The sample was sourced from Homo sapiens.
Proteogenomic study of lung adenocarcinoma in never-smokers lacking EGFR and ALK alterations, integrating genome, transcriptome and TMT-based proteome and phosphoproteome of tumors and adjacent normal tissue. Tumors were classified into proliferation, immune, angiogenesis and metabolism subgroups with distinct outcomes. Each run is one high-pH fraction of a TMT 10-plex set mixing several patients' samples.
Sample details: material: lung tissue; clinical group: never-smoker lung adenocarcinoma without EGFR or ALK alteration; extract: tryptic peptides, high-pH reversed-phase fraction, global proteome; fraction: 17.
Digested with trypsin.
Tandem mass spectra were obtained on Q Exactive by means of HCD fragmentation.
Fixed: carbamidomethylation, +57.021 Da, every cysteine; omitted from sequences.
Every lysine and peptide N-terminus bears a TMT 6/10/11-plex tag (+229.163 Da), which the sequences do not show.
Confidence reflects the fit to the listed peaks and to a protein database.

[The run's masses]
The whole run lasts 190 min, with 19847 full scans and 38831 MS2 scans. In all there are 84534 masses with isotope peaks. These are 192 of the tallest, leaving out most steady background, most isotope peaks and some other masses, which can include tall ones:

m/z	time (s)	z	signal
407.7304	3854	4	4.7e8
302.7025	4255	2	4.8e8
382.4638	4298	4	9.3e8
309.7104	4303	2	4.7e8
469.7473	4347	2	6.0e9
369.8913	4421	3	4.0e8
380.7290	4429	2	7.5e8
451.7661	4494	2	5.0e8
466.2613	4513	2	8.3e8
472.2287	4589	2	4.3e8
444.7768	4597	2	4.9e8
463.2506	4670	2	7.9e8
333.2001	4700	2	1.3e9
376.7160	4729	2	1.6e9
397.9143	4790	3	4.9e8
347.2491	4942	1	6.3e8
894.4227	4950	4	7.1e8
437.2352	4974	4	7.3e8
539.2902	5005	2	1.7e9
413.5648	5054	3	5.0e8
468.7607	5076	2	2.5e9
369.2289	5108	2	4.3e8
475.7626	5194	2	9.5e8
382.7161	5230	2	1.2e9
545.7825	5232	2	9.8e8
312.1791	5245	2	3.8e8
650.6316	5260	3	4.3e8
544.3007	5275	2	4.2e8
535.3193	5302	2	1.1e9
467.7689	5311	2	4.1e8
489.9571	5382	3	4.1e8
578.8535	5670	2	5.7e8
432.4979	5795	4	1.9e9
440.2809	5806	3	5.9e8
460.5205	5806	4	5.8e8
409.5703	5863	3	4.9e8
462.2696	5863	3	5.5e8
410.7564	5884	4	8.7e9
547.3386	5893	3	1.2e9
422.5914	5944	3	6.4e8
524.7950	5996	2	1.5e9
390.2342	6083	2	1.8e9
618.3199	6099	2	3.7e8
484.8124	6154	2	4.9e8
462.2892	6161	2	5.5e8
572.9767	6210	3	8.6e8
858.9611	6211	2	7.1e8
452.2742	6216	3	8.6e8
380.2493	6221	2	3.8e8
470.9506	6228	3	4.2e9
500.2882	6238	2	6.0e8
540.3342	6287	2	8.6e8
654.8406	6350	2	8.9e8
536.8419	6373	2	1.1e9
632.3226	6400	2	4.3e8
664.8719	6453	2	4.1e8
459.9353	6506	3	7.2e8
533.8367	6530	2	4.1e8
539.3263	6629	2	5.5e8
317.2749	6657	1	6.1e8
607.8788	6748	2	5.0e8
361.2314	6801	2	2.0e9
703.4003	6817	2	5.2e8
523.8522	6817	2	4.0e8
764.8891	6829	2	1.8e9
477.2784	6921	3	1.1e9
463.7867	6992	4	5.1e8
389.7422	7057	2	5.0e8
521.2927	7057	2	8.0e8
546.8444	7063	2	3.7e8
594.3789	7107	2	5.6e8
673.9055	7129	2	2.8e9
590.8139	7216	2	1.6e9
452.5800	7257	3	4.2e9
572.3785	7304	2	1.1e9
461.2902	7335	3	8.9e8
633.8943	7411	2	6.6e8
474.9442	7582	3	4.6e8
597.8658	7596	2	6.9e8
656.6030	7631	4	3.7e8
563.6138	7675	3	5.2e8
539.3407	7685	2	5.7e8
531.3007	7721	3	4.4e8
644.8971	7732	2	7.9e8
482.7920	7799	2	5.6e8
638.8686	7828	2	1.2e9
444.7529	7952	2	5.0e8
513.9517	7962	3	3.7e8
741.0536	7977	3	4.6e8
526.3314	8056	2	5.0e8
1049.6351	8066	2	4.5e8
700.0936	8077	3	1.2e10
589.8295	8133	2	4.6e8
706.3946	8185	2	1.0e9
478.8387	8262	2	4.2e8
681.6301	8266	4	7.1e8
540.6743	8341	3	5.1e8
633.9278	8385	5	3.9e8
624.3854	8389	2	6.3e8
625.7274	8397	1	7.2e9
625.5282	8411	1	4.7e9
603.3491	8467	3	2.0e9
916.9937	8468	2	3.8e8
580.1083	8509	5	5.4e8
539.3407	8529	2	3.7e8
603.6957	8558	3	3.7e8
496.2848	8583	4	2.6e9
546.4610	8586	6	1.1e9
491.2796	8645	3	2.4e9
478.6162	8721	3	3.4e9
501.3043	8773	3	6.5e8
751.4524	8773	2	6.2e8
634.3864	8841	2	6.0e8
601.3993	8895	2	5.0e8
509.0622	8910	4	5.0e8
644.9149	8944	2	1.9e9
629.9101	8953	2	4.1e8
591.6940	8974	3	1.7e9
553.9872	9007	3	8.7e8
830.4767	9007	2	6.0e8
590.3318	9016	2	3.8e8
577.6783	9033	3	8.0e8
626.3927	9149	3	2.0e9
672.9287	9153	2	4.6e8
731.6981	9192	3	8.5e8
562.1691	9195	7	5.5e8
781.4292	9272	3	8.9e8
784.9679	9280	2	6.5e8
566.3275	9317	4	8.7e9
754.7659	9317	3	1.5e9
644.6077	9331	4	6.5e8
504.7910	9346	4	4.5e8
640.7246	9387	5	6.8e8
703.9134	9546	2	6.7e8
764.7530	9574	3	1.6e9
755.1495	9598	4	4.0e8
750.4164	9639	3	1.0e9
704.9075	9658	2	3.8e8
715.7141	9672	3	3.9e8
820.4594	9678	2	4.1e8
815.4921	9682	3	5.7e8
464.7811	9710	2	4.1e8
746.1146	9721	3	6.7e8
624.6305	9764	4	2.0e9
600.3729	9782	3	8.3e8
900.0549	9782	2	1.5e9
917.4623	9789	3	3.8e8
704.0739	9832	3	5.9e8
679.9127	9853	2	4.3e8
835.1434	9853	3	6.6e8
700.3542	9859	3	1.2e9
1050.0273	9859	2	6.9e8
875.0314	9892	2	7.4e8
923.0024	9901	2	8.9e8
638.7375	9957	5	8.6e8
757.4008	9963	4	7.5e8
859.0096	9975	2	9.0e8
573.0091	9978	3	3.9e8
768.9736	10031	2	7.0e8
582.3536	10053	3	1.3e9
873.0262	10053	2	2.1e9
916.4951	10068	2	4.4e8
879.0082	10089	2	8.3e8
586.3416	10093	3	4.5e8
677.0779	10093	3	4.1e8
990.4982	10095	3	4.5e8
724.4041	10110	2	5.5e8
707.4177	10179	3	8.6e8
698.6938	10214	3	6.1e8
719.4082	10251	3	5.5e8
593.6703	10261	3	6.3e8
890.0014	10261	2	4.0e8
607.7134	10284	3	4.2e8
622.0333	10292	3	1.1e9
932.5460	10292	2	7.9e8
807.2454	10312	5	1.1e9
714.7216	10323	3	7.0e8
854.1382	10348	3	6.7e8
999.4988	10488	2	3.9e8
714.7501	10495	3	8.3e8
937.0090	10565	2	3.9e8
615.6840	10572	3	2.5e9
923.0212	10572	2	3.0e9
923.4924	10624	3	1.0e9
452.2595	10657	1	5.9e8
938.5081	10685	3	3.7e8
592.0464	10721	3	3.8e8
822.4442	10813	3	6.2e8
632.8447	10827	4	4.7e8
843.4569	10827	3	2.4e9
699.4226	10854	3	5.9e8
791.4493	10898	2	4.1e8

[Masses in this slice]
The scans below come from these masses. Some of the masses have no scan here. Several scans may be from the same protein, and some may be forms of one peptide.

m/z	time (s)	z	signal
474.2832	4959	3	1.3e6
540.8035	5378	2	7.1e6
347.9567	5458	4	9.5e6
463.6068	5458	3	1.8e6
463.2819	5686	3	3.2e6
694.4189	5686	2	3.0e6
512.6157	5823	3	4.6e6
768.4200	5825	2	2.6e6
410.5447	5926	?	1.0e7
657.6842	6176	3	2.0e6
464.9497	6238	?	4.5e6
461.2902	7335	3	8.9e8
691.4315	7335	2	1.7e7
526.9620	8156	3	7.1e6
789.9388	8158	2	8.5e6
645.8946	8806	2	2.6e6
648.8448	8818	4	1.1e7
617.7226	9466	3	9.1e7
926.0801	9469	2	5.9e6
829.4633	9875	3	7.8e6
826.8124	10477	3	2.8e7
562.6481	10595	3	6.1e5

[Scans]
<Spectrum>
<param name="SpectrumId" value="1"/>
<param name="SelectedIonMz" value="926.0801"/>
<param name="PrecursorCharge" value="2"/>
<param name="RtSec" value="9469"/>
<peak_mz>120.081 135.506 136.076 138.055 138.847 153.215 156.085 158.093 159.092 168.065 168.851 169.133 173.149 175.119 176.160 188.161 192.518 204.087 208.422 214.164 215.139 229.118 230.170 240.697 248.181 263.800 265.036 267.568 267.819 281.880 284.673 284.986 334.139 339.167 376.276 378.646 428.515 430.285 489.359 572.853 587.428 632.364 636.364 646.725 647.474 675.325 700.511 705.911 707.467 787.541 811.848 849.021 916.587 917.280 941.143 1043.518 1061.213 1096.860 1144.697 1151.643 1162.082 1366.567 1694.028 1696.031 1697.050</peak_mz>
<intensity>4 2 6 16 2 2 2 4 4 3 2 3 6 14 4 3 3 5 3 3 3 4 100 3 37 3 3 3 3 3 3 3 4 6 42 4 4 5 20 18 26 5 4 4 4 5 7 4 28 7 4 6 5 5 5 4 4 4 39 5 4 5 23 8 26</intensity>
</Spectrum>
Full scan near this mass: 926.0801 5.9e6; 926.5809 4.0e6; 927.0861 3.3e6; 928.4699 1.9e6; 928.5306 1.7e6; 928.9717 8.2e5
Best hit: KISELDAFLK - almost certain
Source protein: Proteasome activator complex subunit 1 (PSME1, Q06323)
Peak assignments: imm. F 120.081, whole tag 230.170, DAF internal 334.139, y1+ 376.276, y2+ 489.359, b6++ 572.853, b1+ 587.428, b2+ 700.511, y4+ 707.467, b3+ 787.541, b4+ 916.587, b6+ 1144.697, y8+ 1151.643

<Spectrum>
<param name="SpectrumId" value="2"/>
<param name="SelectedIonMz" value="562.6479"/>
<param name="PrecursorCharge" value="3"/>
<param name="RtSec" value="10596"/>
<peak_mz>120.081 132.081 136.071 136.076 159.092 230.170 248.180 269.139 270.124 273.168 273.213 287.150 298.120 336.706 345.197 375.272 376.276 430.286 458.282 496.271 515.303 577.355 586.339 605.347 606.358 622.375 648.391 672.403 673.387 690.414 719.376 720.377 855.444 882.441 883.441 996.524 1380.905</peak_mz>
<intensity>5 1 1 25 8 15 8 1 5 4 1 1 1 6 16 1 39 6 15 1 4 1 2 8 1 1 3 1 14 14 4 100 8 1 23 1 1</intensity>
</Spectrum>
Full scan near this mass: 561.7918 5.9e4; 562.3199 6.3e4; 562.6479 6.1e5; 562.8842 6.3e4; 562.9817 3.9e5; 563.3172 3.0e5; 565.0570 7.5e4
Best hit: DIFDYIQWK - almost certain
Source protein: DNA polymerase beta (POLB, P06746)
Peak assignments: imm. F 120.081, imm. Y 136.076, imm. W 159.092, whole tag 230.170, y2-NH3++ 273.168, b1+ 345.197, y1+ 376.276, a2+ 430.286, b2+ 458.282, a3+ 577.355, b3+ 605.347, y3-H2O+ 672.403, y3-NH3+ 673.387, y3+ 690.414, b4+ 720.377, a5+ 855.444, b5+ 883.441, b6+ 996.524

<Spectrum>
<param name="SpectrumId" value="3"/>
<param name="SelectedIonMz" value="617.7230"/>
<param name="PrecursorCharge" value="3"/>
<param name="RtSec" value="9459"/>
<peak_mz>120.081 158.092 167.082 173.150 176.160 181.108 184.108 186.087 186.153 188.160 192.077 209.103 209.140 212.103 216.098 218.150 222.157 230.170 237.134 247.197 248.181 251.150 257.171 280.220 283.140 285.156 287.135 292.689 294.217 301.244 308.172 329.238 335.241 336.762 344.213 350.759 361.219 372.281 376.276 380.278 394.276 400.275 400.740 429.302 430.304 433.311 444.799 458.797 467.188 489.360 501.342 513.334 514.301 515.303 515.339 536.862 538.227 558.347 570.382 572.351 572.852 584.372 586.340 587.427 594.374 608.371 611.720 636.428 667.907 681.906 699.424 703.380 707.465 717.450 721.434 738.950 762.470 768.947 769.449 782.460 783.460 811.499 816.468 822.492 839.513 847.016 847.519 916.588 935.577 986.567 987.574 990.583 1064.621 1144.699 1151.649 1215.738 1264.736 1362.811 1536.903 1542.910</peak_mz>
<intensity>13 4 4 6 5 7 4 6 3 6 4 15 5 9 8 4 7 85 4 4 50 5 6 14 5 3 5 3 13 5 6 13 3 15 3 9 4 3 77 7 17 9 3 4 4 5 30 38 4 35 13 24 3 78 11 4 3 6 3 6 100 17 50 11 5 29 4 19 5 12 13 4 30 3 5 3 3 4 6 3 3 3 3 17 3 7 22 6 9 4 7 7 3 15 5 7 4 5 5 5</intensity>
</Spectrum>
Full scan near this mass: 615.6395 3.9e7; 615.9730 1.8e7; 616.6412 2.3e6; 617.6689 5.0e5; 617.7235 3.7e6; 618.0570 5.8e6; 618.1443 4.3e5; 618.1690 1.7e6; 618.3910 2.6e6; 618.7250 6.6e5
Same neutral mass as scan 1, in a different charge state and at about the same time. Recurring here: that scan's b1+, b4+, b6+, b6++, y1+, y2+, y4+ and y8+.
Best hit: KISELDAFLK - almost certain
Source protein: Proteasome activator complex subunit 1 (PSME1, Q06323)
Peak assignments: imm. F 120.081, whole tag 230.170, b1++ 294.217, b2++ 350.759, y1+ 376.276, b3++ 394.276, b4++ 458.797, y2+ 489.360, b5++ 515.339, b6++ 572.852, b1+ 587.427, b7++ 608.371, prec-H2O+++ 611.720, y3+ 636.428, b8++ 681.906, y4+ 707.465, y5+ 822.492, b4+ 916.588, y6+ 935.577, y7+ 1064.621, b6+ 1144.699, y8+ 1151.649, b7+ 1215.738, y9+ 1264.736, b8+ 1362.811

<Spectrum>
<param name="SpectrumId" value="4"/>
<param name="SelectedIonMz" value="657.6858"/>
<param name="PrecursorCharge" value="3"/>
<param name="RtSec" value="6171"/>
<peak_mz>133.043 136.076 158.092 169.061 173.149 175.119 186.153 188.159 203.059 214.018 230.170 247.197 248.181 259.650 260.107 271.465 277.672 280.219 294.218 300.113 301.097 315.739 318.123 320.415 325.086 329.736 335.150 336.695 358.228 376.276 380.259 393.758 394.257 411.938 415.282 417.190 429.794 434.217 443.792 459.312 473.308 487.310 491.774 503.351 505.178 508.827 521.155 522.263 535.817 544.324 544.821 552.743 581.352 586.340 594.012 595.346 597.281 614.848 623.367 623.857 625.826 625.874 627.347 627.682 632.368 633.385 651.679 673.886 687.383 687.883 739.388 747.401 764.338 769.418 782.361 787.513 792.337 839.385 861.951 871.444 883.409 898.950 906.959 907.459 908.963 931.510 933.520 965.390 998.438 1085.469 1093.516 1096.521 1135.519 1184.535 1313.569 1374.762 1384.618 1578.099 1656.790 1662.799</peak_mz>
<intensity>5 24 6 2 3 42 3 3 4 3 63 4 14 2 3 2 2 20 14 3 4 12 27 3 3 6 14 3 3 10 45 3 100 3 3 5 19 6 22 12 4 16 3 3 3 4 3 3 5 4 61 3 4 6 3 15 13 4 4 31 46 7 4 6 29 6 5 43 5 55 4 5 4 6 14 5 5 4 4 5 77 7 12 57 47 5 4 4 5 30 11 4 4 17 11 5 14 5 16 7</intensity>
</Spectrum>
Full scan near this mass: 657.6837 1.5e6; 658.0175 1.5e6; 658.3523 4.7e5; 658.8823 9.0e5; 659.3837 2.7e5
Best hit: KAEVSDTGQYVCR - almost certain
Source protein: Hemicentin-1 (HMCN1, Q96RW7)
Peak assignments: imm. C(cam) 133.043, imm. Y 136.076, y1-NH3+ 158.092, y1+ 175.119, whole tag 230.170, VC internal 260.107, b1++ 294.218, y2-NH3+ 318.123, b2++ 329.736, y2+ 335.150, b3++ 394.257, y3-NH3+ 417.190, y3+ 434.217, b4++ 443.792, b5++ 487.310, b6-H2O++ 535.817, b6++ 544.821, b7-H2O++ 586.340, b7++ 595.346, y4+ 597.281, b8-H2O++ 614.848, b8++ 623.857, prec-H2O+++ 651.679, b9++ 687.883, b10++ 769.418, y6+ 782.361, b3+ 787.513, y7+ 883.409, y8+ 998.438, y9+ 1085.469, y10+ 1184.535, y11+ 1313.569, b9+ 1374.762, y12+ 1384.618

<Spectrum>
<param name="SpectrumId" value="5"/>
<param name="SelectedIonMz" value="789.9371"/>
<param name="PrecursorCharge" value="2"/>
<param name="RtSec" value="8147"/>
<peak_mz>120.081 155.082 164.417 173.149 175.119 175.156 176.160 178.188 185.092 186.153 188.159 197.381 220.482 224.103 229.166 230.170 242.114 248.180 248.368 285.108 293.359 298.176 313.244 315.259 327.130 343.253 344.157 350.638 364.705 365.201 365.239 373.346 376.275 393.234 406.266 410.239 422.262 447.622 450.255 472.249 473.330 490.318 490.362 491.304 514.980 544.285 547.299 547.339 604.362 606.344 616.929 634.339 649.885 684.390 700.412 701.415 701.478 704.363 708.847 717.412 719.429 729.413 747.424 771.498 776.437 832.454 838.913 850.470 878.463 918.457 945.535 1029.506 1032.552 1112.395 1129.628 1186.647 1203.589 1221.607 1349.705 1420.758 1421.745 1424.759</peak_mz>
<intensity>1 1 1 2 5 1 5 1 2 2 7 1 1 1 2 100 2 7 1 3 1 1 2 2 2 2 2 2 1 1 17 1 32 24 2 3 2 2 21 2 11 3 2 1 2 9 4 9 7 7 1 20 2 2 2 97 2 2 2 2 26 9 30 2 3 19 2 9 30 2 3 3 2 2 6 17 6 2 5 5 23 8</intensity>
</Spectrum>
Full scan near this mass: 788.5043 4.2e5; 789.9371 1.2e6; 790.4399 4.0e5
Best hit: YGPSLMPGGNK - almost certain
Source protein: 6-phosphogluconate dehydrogenase, decarboxylating (PGD, P52209)
Peak assignments: GP internal 155.082, PS internal 185.092, GPS-H2O internal 224.103, whole tag 230.170, GPS internal 242.114, PSL internal 298.176, a1+ 365.239, y1+ 376.275, b1+ 393.234, a2+ 422.262, b2+ 450.255, y2+ 490.318, y3+ 547.339, y4+ 604.362, a4+ 606.344, b4+ 634.339, y5-NH3+ 684.390, y5+ 701.415, a5+ 719.429, b5-H2O+ 729.413, b5+ 747.424, y6+ 832.454, a6+ 850.470, b6+ 878.463, y7+ 945.535, y9+ 1129.628, y10+ 1186.647

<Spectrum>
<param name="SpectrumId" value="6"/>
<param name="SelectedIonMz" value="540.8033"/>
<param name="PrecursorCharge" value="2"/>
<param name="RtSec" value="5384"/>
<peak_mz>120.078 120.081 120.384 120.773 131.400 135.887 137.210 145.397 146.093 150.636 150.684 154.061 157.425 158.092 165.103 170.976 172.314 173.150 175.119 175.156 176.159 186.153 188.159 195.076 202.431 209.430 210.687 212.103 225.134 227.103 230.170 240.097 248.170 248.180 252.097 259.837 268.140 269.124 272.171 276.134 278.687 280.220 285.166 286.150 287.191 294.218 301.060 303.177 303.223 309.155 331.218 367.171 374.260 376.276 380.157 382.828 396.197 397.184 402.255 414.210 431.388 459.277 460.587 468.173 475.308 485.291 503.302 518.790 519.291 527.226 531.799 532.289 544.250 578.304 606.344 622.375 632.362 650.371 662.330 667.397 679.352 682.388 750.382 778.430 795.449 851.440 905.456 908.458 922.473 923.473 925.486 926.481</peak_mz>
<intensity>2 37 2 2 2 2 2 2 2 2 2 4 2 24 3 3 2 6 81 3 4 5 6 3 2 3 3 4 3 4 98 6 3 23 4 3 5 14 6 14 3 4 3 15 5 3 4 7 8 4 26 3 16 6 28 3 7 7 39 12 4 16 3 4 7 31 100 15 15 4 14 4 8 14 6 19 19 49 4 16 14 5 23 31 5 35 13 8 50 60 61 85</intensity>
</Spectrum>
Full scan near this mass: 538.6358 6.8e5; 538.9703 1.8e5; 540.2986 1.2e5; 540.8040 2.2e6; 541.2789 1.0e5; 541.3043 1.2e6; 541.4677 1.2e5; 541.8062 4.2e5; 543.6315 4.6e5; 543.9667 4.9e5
Best hit: TATFQQR - almost certain
Source protein: Polymerase delta-interacting protein 3 (POLDIP3, Q9BY77)
Peak assignments: imm. F 120.081, y1-NH3+ 158.092, y1+ 175.119, whole tag 230.170, FQ internal 276.134, y2-H2O+ 285.166, y2-NH3+ 286.150, y2+ 303.177, a1+ 303.223, b1+ 331.218, a2+ 374.260, b2+ 402.255, y3-NH3+ 414.210, a3+ 475.308, b3-H2O+ 485.291, b3+ 503.302, prec-H2O++ 531.799, prec-NH3++ 532.289, y4+ 578.304, a4+ 622.375, b4-H2O+ 632.362, b4+ 650.371, y5-NH3+ 662.330, y5+ 679.352, b5+ 778.430

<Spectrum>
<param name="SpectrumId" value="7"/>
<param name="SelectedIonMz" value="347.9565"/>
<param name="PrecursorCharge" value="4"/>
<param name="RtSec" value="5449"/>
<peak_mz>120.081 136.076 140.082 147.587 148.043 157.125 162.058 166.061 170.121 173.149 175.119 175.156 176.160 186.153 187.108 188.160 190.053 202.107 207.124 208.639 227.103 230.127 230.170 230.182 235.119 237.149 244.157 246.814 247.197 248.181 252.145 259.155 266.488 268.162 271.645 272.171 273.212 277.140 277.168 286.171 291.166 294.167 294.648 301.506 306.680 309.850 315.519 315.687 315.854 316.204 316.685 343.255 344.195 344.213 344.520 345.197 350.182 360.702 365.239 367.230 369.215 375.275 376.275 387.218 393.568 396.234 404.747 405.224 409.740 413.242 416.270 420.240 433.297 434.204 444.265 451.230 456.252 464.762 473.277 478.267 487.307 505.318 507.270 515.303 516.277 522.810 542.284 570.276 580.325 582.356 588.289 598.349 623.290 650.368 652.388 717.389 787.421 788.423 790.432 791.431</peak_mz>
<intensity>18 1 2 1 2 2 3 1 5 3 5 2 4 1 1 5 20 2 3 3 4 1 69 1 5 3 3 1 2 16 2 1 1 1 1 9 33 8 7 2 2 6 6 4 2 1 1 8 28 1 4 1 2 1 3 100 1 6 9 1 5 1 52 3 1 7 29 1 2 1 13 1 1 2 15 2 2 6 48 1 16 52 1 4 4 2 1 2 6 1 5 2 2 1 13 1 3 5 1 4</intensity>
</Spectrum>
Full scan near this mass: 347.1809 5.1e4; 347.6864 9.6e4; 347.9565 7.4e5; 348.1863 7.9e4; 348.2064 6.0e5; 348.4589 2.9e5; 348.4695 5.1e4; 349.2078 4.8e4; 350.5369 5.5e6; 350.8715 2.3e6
Best hit: DVHRFEK - almost certain
Source protein: Ras-related GTP-binding protein A (RRAGA, Q7L523)
Peak assignments: imm. F 120.081, whole tag 230.170, y2-H2O++ 244.157, b3++ 291.166, HR internal 294.167, y5+++ 315.854, b1+ 345.197, b4-NH3++ 360.702, b4++ 369.215, y1+ 376.275, y4-NH3++ 396.234, y4++ 404.747, a2+ 416.270, b2+ 444.265, y5-NH3++ 464.762, y5++ 473.277, y2-H2O+ 487.307, y2+ 505.318, b6++ 507.270, y6++ 522.810, HRFE internal 570.276, y3+ 652.388

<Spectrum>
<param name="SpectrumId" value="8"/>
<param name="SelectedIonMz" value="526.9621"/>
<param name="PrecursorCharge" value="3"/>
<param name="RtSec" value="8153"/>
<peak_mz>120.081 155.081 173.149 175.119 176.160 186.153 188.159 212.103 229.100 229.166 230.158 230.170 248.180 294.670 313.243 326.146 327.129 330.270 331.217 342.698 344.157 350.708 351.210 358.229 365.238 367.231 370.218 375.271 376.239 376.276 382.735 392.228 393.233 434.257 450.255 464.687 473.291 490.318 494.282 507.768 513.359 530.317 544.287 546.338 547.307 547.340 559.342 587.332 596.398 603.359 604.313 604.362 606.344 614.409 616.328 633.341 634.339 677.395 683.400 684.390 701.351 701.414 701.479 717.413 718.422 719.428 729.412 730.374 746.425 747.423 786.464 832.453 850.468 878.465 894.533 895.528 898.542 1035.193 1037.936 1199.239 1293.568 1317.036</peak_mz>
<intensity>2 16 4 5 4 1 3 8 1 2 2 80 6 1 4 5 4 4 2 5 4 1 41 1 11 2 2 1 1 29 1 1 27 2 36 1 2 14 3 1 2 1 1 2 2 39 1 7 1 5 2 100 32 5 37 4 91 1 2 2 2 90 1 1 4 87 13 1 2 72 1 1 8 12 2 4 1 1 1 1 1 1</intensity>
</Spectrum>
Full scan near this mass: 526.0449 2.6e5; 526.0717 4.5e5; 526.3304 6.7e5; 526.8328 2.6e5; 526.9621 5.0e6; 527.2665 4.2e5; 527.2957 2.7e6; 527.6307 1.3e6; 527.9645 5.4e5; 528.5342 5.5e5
The same neutral mass as scan 5, in a different charge state and at about the same time. Recurring here: scan 5's b5+, b6+, y1+, y2+, y3+, y4+, y5+ and y6+.
Best hit: YGPSLMPGGNK - almost certain
Source protein: 6-phosphogluconate dehydrogenase, decarboxylating (PGD, P52209)
Peak assignments: GP internal 155.081, PGG internal 212.103, MP internal 229.100, whole tag 230.170, PGGN internal 326.146, y5-NH3++ 342.698, y5++ 351.210, a1+ 365.238, y1+ 376.276, b1+ 393.233, b2+ 450.255, y2-NH3+ 473.291, y2+ 490.318, y3-NH3+ 530.317, b3+ 547.307, y3+ 547.340, y4-NH3+ 587.332, y4+ 604.362, a4+ 606.344, b4-H2O+ 616.328, b4+ 634.339, y5-NH3+ 684.390, y5+ 701.414, a5+ 719.428, b5-H2O+ 729.412, b5+ 747.423, y6+ 832.453, a6+ 850.468, b6+ 878.465

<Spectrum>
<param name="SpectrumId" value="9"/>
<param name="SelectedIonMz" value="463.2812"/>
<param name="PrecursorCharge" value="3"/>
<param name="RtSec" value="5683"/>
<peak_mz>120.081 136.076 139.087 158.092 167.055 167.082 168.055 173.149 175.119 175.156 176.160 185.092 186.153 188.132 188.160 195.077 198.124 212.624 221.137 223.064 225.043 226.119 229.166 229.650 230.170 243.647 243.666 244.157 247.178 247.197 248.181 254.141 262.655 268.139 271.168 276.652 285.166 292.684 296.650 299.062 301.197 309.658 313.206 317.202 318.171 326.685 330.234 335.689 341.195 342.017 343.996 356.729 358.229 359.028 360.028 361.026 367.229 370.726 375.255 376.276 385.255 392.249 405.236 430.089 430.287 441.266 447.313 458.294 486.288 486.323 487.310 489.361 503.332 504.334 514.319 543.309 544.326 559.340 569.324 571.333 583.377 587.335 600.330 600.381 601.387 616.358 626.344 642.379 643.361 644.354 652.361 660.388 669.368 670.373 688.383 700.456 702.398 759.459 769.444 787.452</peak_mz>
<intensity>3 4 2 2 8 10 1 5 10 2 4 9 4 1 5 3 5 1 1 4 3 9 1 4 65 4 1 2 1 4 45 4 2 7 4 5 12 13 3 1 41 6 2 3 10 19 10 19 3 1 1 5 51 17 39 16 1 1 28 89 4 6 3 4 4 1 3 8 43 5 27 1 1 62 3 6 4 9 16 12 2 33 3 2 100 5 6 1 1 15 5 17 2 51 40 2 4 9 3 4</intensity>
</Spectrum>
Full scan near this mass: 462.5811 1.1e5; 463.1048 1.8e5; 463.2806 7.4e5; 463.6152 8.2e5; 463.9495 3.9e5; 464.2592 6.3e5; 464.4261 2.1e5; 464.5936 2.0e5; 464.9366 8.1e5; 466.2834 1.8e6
Best hit: QQTTVPQK - almost certain
Source protein: Polymerase delta-interacting protein 3 (POLDIP3, Q9BY77)
Peak assignments: PQ-CO internal 198.124, PQ internal 226.119, whole tag 230.170, y2-NH3++ 244.157, y3-NH3++ 292.684, y3++ 301.197, a1+ 330.234, b1+ 358.229, y1+ 376.276, y5-H2O++ 392.249, a2+ 458.294, b2+ 486.288, y2-H2O+ 486.323, y2-NH3+ 487.310, y2+ 504.334, a3+ 559.340, b3-H2O+ 569.324, y3-H2O+ 583.377, b3+ 587.335, y3+ 601.387, a4+ 660.388, b4-H2O+ 670.373, b4+ 688.383, y4+ 700.456, a5+ 759.459, b5-H2O+ 769.444, b5+ 787.452

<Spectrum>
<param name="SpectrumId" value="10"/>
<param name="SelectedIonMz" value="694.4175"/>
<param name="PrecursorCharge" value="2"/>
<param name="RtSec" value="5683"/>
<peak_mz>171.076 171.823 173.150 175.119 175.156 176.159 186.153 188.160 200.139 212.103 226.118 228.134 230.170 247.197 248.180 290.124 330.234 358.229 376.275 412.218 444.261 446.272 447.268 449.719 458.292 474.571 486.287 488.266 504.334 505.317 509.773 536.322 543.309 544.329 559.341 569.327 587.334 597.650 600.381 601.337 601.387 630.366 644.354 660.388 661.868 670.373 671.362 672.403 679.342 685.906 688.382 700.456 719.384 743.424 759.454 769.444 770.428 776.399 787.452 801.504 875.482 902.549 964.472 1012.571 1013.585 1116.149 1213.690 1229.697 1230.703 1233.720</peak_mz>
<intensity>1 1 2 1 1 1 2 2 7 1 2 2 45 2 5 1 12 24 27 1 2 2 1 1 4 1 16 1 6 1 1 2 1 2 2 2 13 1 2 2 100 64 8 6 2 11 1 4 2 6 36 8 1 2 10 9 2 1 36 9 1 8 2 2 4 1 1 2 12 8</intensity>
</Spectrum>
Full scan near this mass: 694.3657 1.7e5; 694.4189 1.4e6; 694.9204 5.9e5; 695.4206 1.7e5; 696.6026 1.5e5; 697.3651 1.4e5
Same neutral mass as scan 9, in a different charge state and at about the same time. Recurring here: scan 9's b2+, b3+, b4+, b5+, y1+, y2+, y3+ and y4+.
Best hit: QQTTVPQK - almost certain
Source protein: Polymerase delta-interacting protein 3 (POLDIP3, Q9BY77)
Peak assignments: PQ internal 226.118, whole tag 230.170, a1+ 330.234, b1+ 358.229, y1+ 376.275, a2+ 458.292, b2+ 486.287, y2+ 504.334, a3+ 559.341, b3-H2O+ 569.327, b3+ 587.334, y3+ 601.387, a4+ 660.388, b4-H2O+ 670.373, b4-NH3+ 671.362, prec-NH3++ 685.906, b4+ 688.382, y4+ 700.456, a5+ 759.454, b5-H2O+ 769.444, b5-NH3+ 770.428, b5+ 787.452, y5+ 801.504, y6+ 902.549, b7+ 1012.571, y7-NH3+ 1013.585

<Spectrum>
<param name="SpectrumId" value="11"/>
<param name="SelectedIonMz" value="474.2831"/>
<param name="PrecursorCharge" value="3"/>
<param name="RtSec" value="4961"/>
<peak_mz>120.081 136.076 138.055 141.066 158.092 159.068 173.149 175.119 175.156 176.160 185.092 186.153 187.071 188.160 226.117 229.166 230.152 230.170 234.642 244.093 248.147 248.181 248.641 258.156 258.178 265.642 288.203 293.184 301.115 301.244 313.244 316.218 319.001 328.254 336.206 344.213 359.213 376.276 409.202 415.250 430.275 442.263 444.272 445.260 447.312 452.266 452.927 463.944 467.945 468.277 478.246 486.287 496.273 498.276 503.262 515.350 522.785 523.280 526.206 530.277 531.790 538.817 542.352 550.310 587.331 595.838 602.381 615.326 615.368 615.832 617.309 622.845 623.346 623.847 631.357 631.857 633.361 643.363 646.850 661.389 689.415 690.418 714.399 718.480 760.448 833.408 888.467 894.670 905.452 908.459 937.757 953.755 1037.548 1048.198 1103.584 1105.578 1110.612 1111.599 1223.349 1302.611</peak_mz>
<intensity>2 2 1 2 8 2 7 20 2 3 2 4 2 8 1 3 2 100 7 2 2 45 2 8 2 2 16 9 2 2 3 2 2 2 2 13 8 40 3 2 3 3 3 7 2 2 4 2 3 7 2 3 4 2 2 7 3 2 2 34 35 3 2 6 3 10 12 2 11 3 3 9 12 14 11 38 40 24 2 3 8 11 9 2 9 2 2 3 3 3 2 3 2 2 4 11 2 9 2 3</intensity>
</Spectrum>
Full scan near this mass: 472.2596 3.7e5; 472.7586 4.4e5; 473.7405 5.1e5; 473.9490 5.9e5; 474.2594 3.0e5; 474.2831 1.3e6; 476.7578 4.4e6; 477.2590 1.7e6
Best hit: NEGLASSRK as its M+1 isotope - almost certain
Source protein: Armadillo repeat-containing X-linked protein 1 (ARMCX1, Q9P291)
Peak assignments: whole tag 230.170, y2-NH3++ 258.178, a1+ 316.218, b1+ 344.213, y1+ 376.276, a2+ 445.260, prec-H2O+++ 467.945, prec-NH3+++ 468.277, y2-NH3+ 515.350, b8++ 522.785, b3+ 530.277, y8++ 538.817, y3-NH3+ 602.381, a4+ 615.368, b4+ 643.363, y4-NH3+ 689.415, y4-NH3+ 13C 690.418, b5+ 714.399, y5-NH3+ 760.448, b7+ 888.467

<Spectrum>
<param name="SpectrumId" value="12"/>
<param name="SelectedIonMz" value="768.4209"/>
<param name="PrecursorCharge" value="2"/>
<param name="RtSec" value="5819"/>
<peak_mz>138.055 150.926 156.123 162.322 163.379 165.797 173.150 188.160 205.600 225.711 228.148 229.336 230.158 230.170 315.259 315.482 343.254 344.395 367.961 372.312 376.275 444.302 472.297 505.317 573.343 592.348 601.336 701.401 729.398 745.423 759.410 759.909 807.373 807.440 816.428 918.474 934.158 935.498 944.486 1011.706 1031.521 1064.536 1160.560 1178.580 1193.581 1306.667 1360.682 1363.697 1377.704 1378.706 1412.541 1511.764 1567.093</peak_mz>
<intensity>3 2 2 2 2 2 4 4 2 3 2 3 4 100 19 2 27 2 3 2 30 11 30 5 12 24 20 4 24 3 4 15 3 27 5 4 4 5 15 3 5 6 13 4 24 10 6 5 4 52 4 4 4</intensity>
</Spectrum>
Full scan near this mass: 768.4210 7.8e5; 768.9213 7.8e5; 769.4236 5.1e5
Best hit: IEEQSQSEK - almost certain
Source protein: Ceramide transfer protein (CERT1, Q9Y5P4)
Peak assignments: whole tag 230.170, a1+ 315.259, b1+ 343.254, y1+ 376.275, a2+ 444.302, b2+ 472.297, y2+ 505.317, a3+ 573.343, y3+ 592.348, b3+ 601.336, a4+ 701.401, b4+ 729.398, prec-H2O++ 759.410, prec-NH3++ 759.909, y5+ 807.440, b5+ 816.428, y6-NH3+ 918.474, y6+ 935.498, b6+ 944.486, b7+ 1031.521, y7+ 1064.536, b8+ 1160.560, y8+ 1193.581

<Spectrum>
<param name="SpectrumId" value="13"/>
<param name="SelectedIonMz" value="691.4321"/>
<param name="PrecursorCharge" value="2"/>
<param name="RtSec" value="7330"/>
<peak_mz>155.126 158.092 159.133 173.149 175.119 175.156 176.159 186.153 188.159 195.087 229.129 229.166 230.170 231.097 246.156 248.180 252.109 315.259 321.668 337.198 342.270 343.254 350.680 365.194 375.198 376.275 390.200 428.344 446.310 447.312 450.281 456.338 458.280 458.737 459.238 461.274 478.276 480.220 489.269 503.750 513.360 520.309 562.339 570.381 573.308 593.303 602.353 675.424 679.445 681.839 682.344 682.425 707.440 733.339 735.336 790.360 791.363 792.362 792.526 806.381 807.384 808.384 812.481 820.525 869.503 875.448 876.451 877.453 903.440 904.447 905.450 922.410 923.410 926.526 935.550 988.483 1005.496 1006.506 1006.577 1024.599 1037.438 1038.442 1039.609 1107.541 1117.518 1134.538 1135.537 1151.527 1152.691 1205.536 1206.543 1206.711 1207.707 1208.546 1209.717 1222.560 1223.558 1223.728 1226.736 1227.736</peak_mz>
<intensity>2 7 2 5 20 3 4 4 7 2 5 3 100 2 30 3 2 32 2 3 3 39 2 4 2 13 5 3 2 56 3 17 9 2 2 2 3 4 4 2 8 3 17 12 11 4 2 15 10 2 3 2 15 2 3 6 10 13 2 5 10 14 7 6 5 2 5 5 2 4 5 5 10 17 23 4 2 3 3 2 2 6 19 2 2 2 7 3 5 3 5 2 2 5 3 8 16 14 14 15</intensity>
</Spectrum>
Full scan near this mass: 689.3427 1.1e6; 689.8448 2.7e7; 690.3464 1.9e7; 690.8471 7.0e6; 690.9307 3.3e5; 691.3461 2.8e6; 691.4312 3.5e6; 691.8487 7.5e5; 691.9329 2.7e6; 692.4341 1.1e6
Best hit: ILGGHLDAK - almost certain
Source protein: Haptoglobin (HP, P00738) (or a close relative)
Peak assignments: whole tag 230.170, GGH internal 252.109, a1+ 315.259, b1+ 343.254, LGGH internal 365.194, y1+ 376.275, a2+ 428.344, y2+ 447.312, b2+ 456.338, b3+ 513.360, y8++ 520.309, y3+ 562.339, b4+ 570.381, y4+ 675.424, a5+ 679.445, prec-H2O++ 682.425, b5+ 707.440, a6+ 792.526, y5+ 812.481, b6+ 820.525, y6+ 869.503, y7+ 926.526, b7+ 935.550, y8+ 1039.609

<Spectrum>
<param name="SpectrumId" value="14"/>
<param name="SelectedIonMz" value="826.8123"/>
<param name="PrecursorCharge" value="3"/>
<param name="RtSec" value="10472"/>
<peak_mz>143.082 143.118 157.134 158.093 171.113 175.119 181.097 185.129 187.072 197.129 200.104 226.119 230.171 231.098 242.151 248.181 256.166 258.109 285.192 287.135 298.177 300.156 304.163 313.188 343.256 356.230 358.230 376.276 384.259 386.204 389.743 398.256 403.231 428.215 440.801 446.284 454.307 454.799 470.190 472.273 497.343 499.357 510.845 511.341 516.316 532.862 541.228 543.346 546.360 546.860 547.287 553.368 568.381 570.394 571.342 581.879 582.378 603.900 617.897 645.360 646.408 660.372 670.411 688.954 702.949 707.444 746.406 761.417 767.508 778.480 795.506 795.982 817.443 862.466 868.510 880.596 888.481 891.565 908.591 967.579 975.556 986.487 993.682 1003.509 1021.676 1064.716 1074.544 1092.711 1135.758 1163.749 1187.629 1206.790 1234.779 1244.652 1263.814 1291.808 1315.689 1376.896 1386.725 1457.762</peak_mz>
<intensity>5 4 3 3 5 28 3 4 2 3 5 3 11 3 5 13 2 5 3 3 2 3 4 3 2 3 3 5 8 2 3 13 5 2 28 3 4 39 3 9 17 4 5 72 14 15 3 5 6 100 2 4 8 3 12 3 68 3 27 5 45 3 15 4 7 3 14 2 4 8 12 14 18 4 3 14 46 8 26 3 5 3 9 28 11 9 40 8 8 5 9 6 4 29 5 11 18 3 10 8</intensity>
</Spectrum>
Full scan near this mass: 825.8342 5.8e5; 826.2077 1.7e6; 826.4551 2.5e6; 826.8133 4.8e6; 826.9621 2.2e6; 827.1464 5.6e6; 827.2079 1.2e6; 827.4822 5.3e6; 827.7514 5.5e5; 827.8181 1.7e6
Best hit: LRAPGALLAAAGLADAATEIVER - almost certain
Source protein: Vacuolar protein sorting-associated protein 51 homolog (VPS51, Q9UID3)
Peak assignments: AA internal 143.082, GL-CO internal 143.118, AL-CO internal 157.134, y1-NH3+ 158.093, GL internal 171.113, y1+ 175.119, AL internal 185.129, AD internal 187.072, AAG internal 200.104, APG internal 226.119, whole tag 230.171, TE internal 231.098, GAL internal 242.151, LAA internal 256.166, ADA internal 258.109, y2-NH3+ 287.135, LAD internal 300.156, y2+ 304.163, AAGL internal 313.188, b1+ 343.256, y3-NH3+ 386.204, b6-NH3++ 389.743, b6++ 398.256, y3+ 403.231, b7-NH3++ 446.284, b7++ 454.799, b2+ 499.357, b8++ 511.341, y4+ 516.316, b9++ 546.860, b3-NH3+ 553.368, b3+ 570.394, b10++ 582.378, b11++ 617.897, y5+ 645.360, b12++ 646.408, b13++ 702.949, b5-NH3+ 707.444, y6+ 746.406, a6+ 767.508, b6-NH3+ 778.480, b6+ 795.506, b15++ 795.982, y7+ 817.443, a7+ 880.596, y8+ 888.481, b7-NH3+ 891.565, b7+ 908.591, y9-NH3+ 986.487, a8+ 993.682, y9+ 1003.509, b8+ 1021.676, a9+ 1064.716, y10+ 1074.544, b9+ 1092.711, a10+ 1135.758, b10+ 1163.749, y11+ 1187.629, a11+ 1206.790, b11+ 1234.779, y12+ 1244.652, a12+ 1263.814, b12+ 1291.808, y13+ 1315.689, y14+ 1386.725, y15+ 1457.762

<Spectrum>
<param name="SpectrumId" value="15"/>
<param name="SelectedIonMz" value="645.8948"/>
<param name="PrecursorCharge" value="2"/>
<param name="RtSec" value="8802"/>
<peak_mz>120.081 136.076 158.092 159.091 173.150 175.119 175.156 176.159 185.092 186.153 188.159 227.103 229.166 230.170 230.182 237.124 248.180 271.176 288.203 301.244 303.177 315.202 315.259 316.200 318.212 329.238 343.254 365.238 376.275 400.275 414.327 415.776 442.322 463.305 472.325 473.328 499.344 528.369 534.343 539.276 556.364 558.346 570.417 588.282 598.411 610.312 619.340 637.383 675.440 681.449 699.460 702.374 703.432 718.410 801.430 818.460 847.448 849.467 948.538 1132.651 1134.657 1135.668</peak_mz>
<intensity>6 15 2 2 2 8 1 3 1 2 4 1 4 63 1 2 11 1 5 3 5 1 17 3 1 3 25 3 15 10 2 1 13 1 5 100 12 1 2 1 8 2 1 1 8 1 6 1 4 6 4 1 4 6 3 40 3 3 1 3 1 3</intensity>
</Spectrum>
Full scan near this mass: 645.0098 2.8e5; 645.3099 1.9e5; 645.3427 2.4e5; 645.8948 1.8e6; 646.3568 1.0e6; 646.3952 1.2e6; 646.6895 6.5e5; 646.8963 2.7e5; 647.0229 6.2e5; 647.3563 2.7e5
Best hit: IVNFDPK - about even; LVNFDPK - about even
Leucine and isoleucine cannot be told apart here.
Source protein: Dynein axonemal heavy chain 8 (DNAH8, Q96JB1) (or a close relative)
Peak assignments (best match): imm. F 120.081, whole tag 230.170, a1+ 315.259, b1+ 343.254, y1+ 376.275, a2+ 414.327, b2+ 442.322, y2+ 473.328, a3+ 528.369, b3+ 556.364, prec-NH3++ 637.383, a4+ 675.440, b4+ 703.432, b5-NH3+ 801.430, b5+ 818.460, y5+ 849.467, y6+ 948.538
Probable second peptide in the scan: VAVVTYNNEVTTEIR, charge 3, m/z 646.36; its peaks: y1+ 175.119, y2+ 288.203, b2+ 400.275, b3+ 499.344, b4+ 598.411, y5+ 619.340, b5+ 699.460, y6+ 718.410, y7+ 847.448

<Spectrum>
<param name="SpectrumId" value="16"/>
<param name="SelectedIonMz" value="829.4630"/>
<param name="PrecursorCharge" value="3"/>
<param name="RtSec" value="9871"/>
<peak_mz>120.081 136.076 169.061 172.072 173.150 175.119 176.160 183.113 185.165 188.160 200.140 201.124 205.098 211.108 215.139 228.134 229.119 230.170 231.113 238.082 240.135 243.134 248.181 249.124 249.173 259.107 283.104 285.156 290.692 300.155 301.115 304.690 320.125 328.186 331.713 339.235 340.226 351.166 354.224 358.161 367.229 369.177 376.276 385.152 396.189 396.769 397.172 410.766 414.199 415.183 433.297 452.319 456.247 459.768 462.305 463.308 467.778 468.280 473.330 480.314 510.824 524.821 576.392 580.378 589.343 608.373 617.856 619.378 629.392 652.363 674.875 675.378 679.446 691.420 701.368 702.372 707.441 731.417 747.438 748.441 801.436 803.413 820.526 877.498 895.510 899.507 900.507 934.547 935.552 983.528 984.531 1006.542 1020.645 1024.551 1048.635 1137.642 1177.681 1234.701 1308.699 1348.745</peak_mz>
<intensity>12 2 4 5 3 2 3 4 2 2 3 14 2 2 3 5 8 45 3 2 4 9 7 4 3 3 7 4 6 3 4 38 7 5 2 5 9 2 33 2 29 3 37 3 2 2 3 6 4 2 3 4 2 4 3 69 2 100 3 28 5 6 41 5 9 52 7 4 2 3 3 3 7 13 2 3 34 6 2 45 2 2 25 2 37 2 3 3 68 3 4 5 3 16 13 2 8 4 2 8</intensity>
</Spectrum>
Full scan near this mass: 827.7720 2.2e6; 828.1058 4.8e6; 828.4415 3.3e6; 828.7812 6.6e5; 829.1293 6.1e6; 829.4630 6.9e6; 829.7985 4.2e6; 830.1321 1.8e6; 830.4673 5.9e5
Best hit: HLQVLDIEGNLEFGDISK as its M+1 isotope - almost certain
Source protein: Podocan (PODN, Q7Z5L7)
Peak assignments: imm. F 120.081, GN internal 172.072, IS-H2O internal 183.113, QV-CO internal 200.140, IS internal 201.124, FG internal 205.098, IE-CO internal 215.139, QV internal 228.134, LD internal 229.119, whole tag 230.170, IE internal 243.134, EGN-H2O internal 283.104, GNL internal 285.156, IEG internal 300.155, EGN internal 301.115, b3++ 304.690, FGD internal 320.125, VLD internal 328.186, a1+ 339.235, b4++ 354.224, DIE internal 358.161, b1+ 367.229, y1+ 376.276, b5++ 410.766, IEGN internal 414.199, DIEG internal 415.183, a2+ 452.319, QVLD internal 456.247, b6-NH3++ 459.768, b2-H2O+ 462.305, y2+ 463.308, b6++ 468.280, b2+ 480.314, b7++ 524.821, y3+ 576.392, a3+ 580.378, b8++ 589.343, b3+ 608.373, b9++ 617.856, b10++ 674.875, b10++ 13C 675.378, a4+ 679.446, y4+ 691.420, b4+ 707.441, b11++ 731.417, y5+ 748.441, b5+ 820.526, y6-H2O+ 877.498, y6+ 895.510, b6+ 935.552, y7-H2O+ 1006.542, a7+ 1020.645, y7+ 1024.551, b7+ 1048.635, y8+ 1137.642, b8+ 1177.681, b9+ 1234.701, y10+ 1308.699, b10+ 1348.745

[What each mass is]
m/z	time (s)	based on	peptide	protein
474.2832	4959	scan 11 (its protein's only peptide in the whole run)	NEGLASSRK as its M+1 isotope	ARMCX1 (rests on one peptide)
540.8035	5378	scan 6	TATFQQR	POLDIP3
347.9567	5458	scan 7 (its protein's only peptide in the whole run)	DVHRFEK	RRAGA (rests on one peptide)
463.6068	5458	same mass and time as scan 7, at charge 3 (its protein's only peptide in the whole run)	DVHRFEK	RRAGA (rests on one peptide)
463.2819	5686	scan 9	QQTTVPQK	POLDIP3
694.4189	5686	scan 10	QQTTVPQK	POLDIP3
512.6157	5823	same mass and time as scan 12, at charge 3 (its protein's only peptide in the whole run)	IEEQSQSEK	CERT1 (rests on one peptide)
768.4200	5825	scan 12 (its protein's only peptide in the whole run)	IEEQSQSEK	CERT1 (rests on one peptide)
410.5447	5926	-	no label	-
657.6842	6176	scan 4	KAEVSDTGQYVCR	HMCN1
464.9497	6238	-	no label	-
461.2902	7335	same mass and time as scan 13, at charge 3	ILGGHLDAK	HP (or a close relative)
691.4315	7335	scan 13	ILGGHLDAK	HP (or a close relative)
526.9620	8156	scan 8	YGPSLMPGGNK	PGD
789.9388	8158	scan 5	YGPSLMPGGNK	PGD
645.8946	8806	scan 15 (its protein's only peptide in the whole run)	IVNFDPK (I or L uncertain)	DNAH8 (or a close relative) (rests on one peptide)
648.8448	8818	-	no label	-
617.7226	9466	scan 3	KISELDAFLK	PSME1
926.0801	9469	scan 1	KISELDAFLK	PSME1
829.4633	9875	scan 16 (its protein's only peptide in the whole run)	HLQVLDIEGNLEFGDISK as its M+1 isotope	PODN (rests on one peptide)
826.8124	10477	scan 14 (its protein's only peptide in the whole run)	LRAPGALLAAAGLADAATEIVER	VPS51 (rests on one peptide)
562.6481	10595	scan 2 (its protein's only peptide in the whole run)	DIFDYIQWK	POLB (rests on one peptide)

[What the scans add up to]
- Scans 6, 9 and 10: 2 peptides of Polymerase delta-interacting protein 3 (POLDIP3, Q9BY77). These scans cover residues 47-53 and 103-110 of its 421 residues.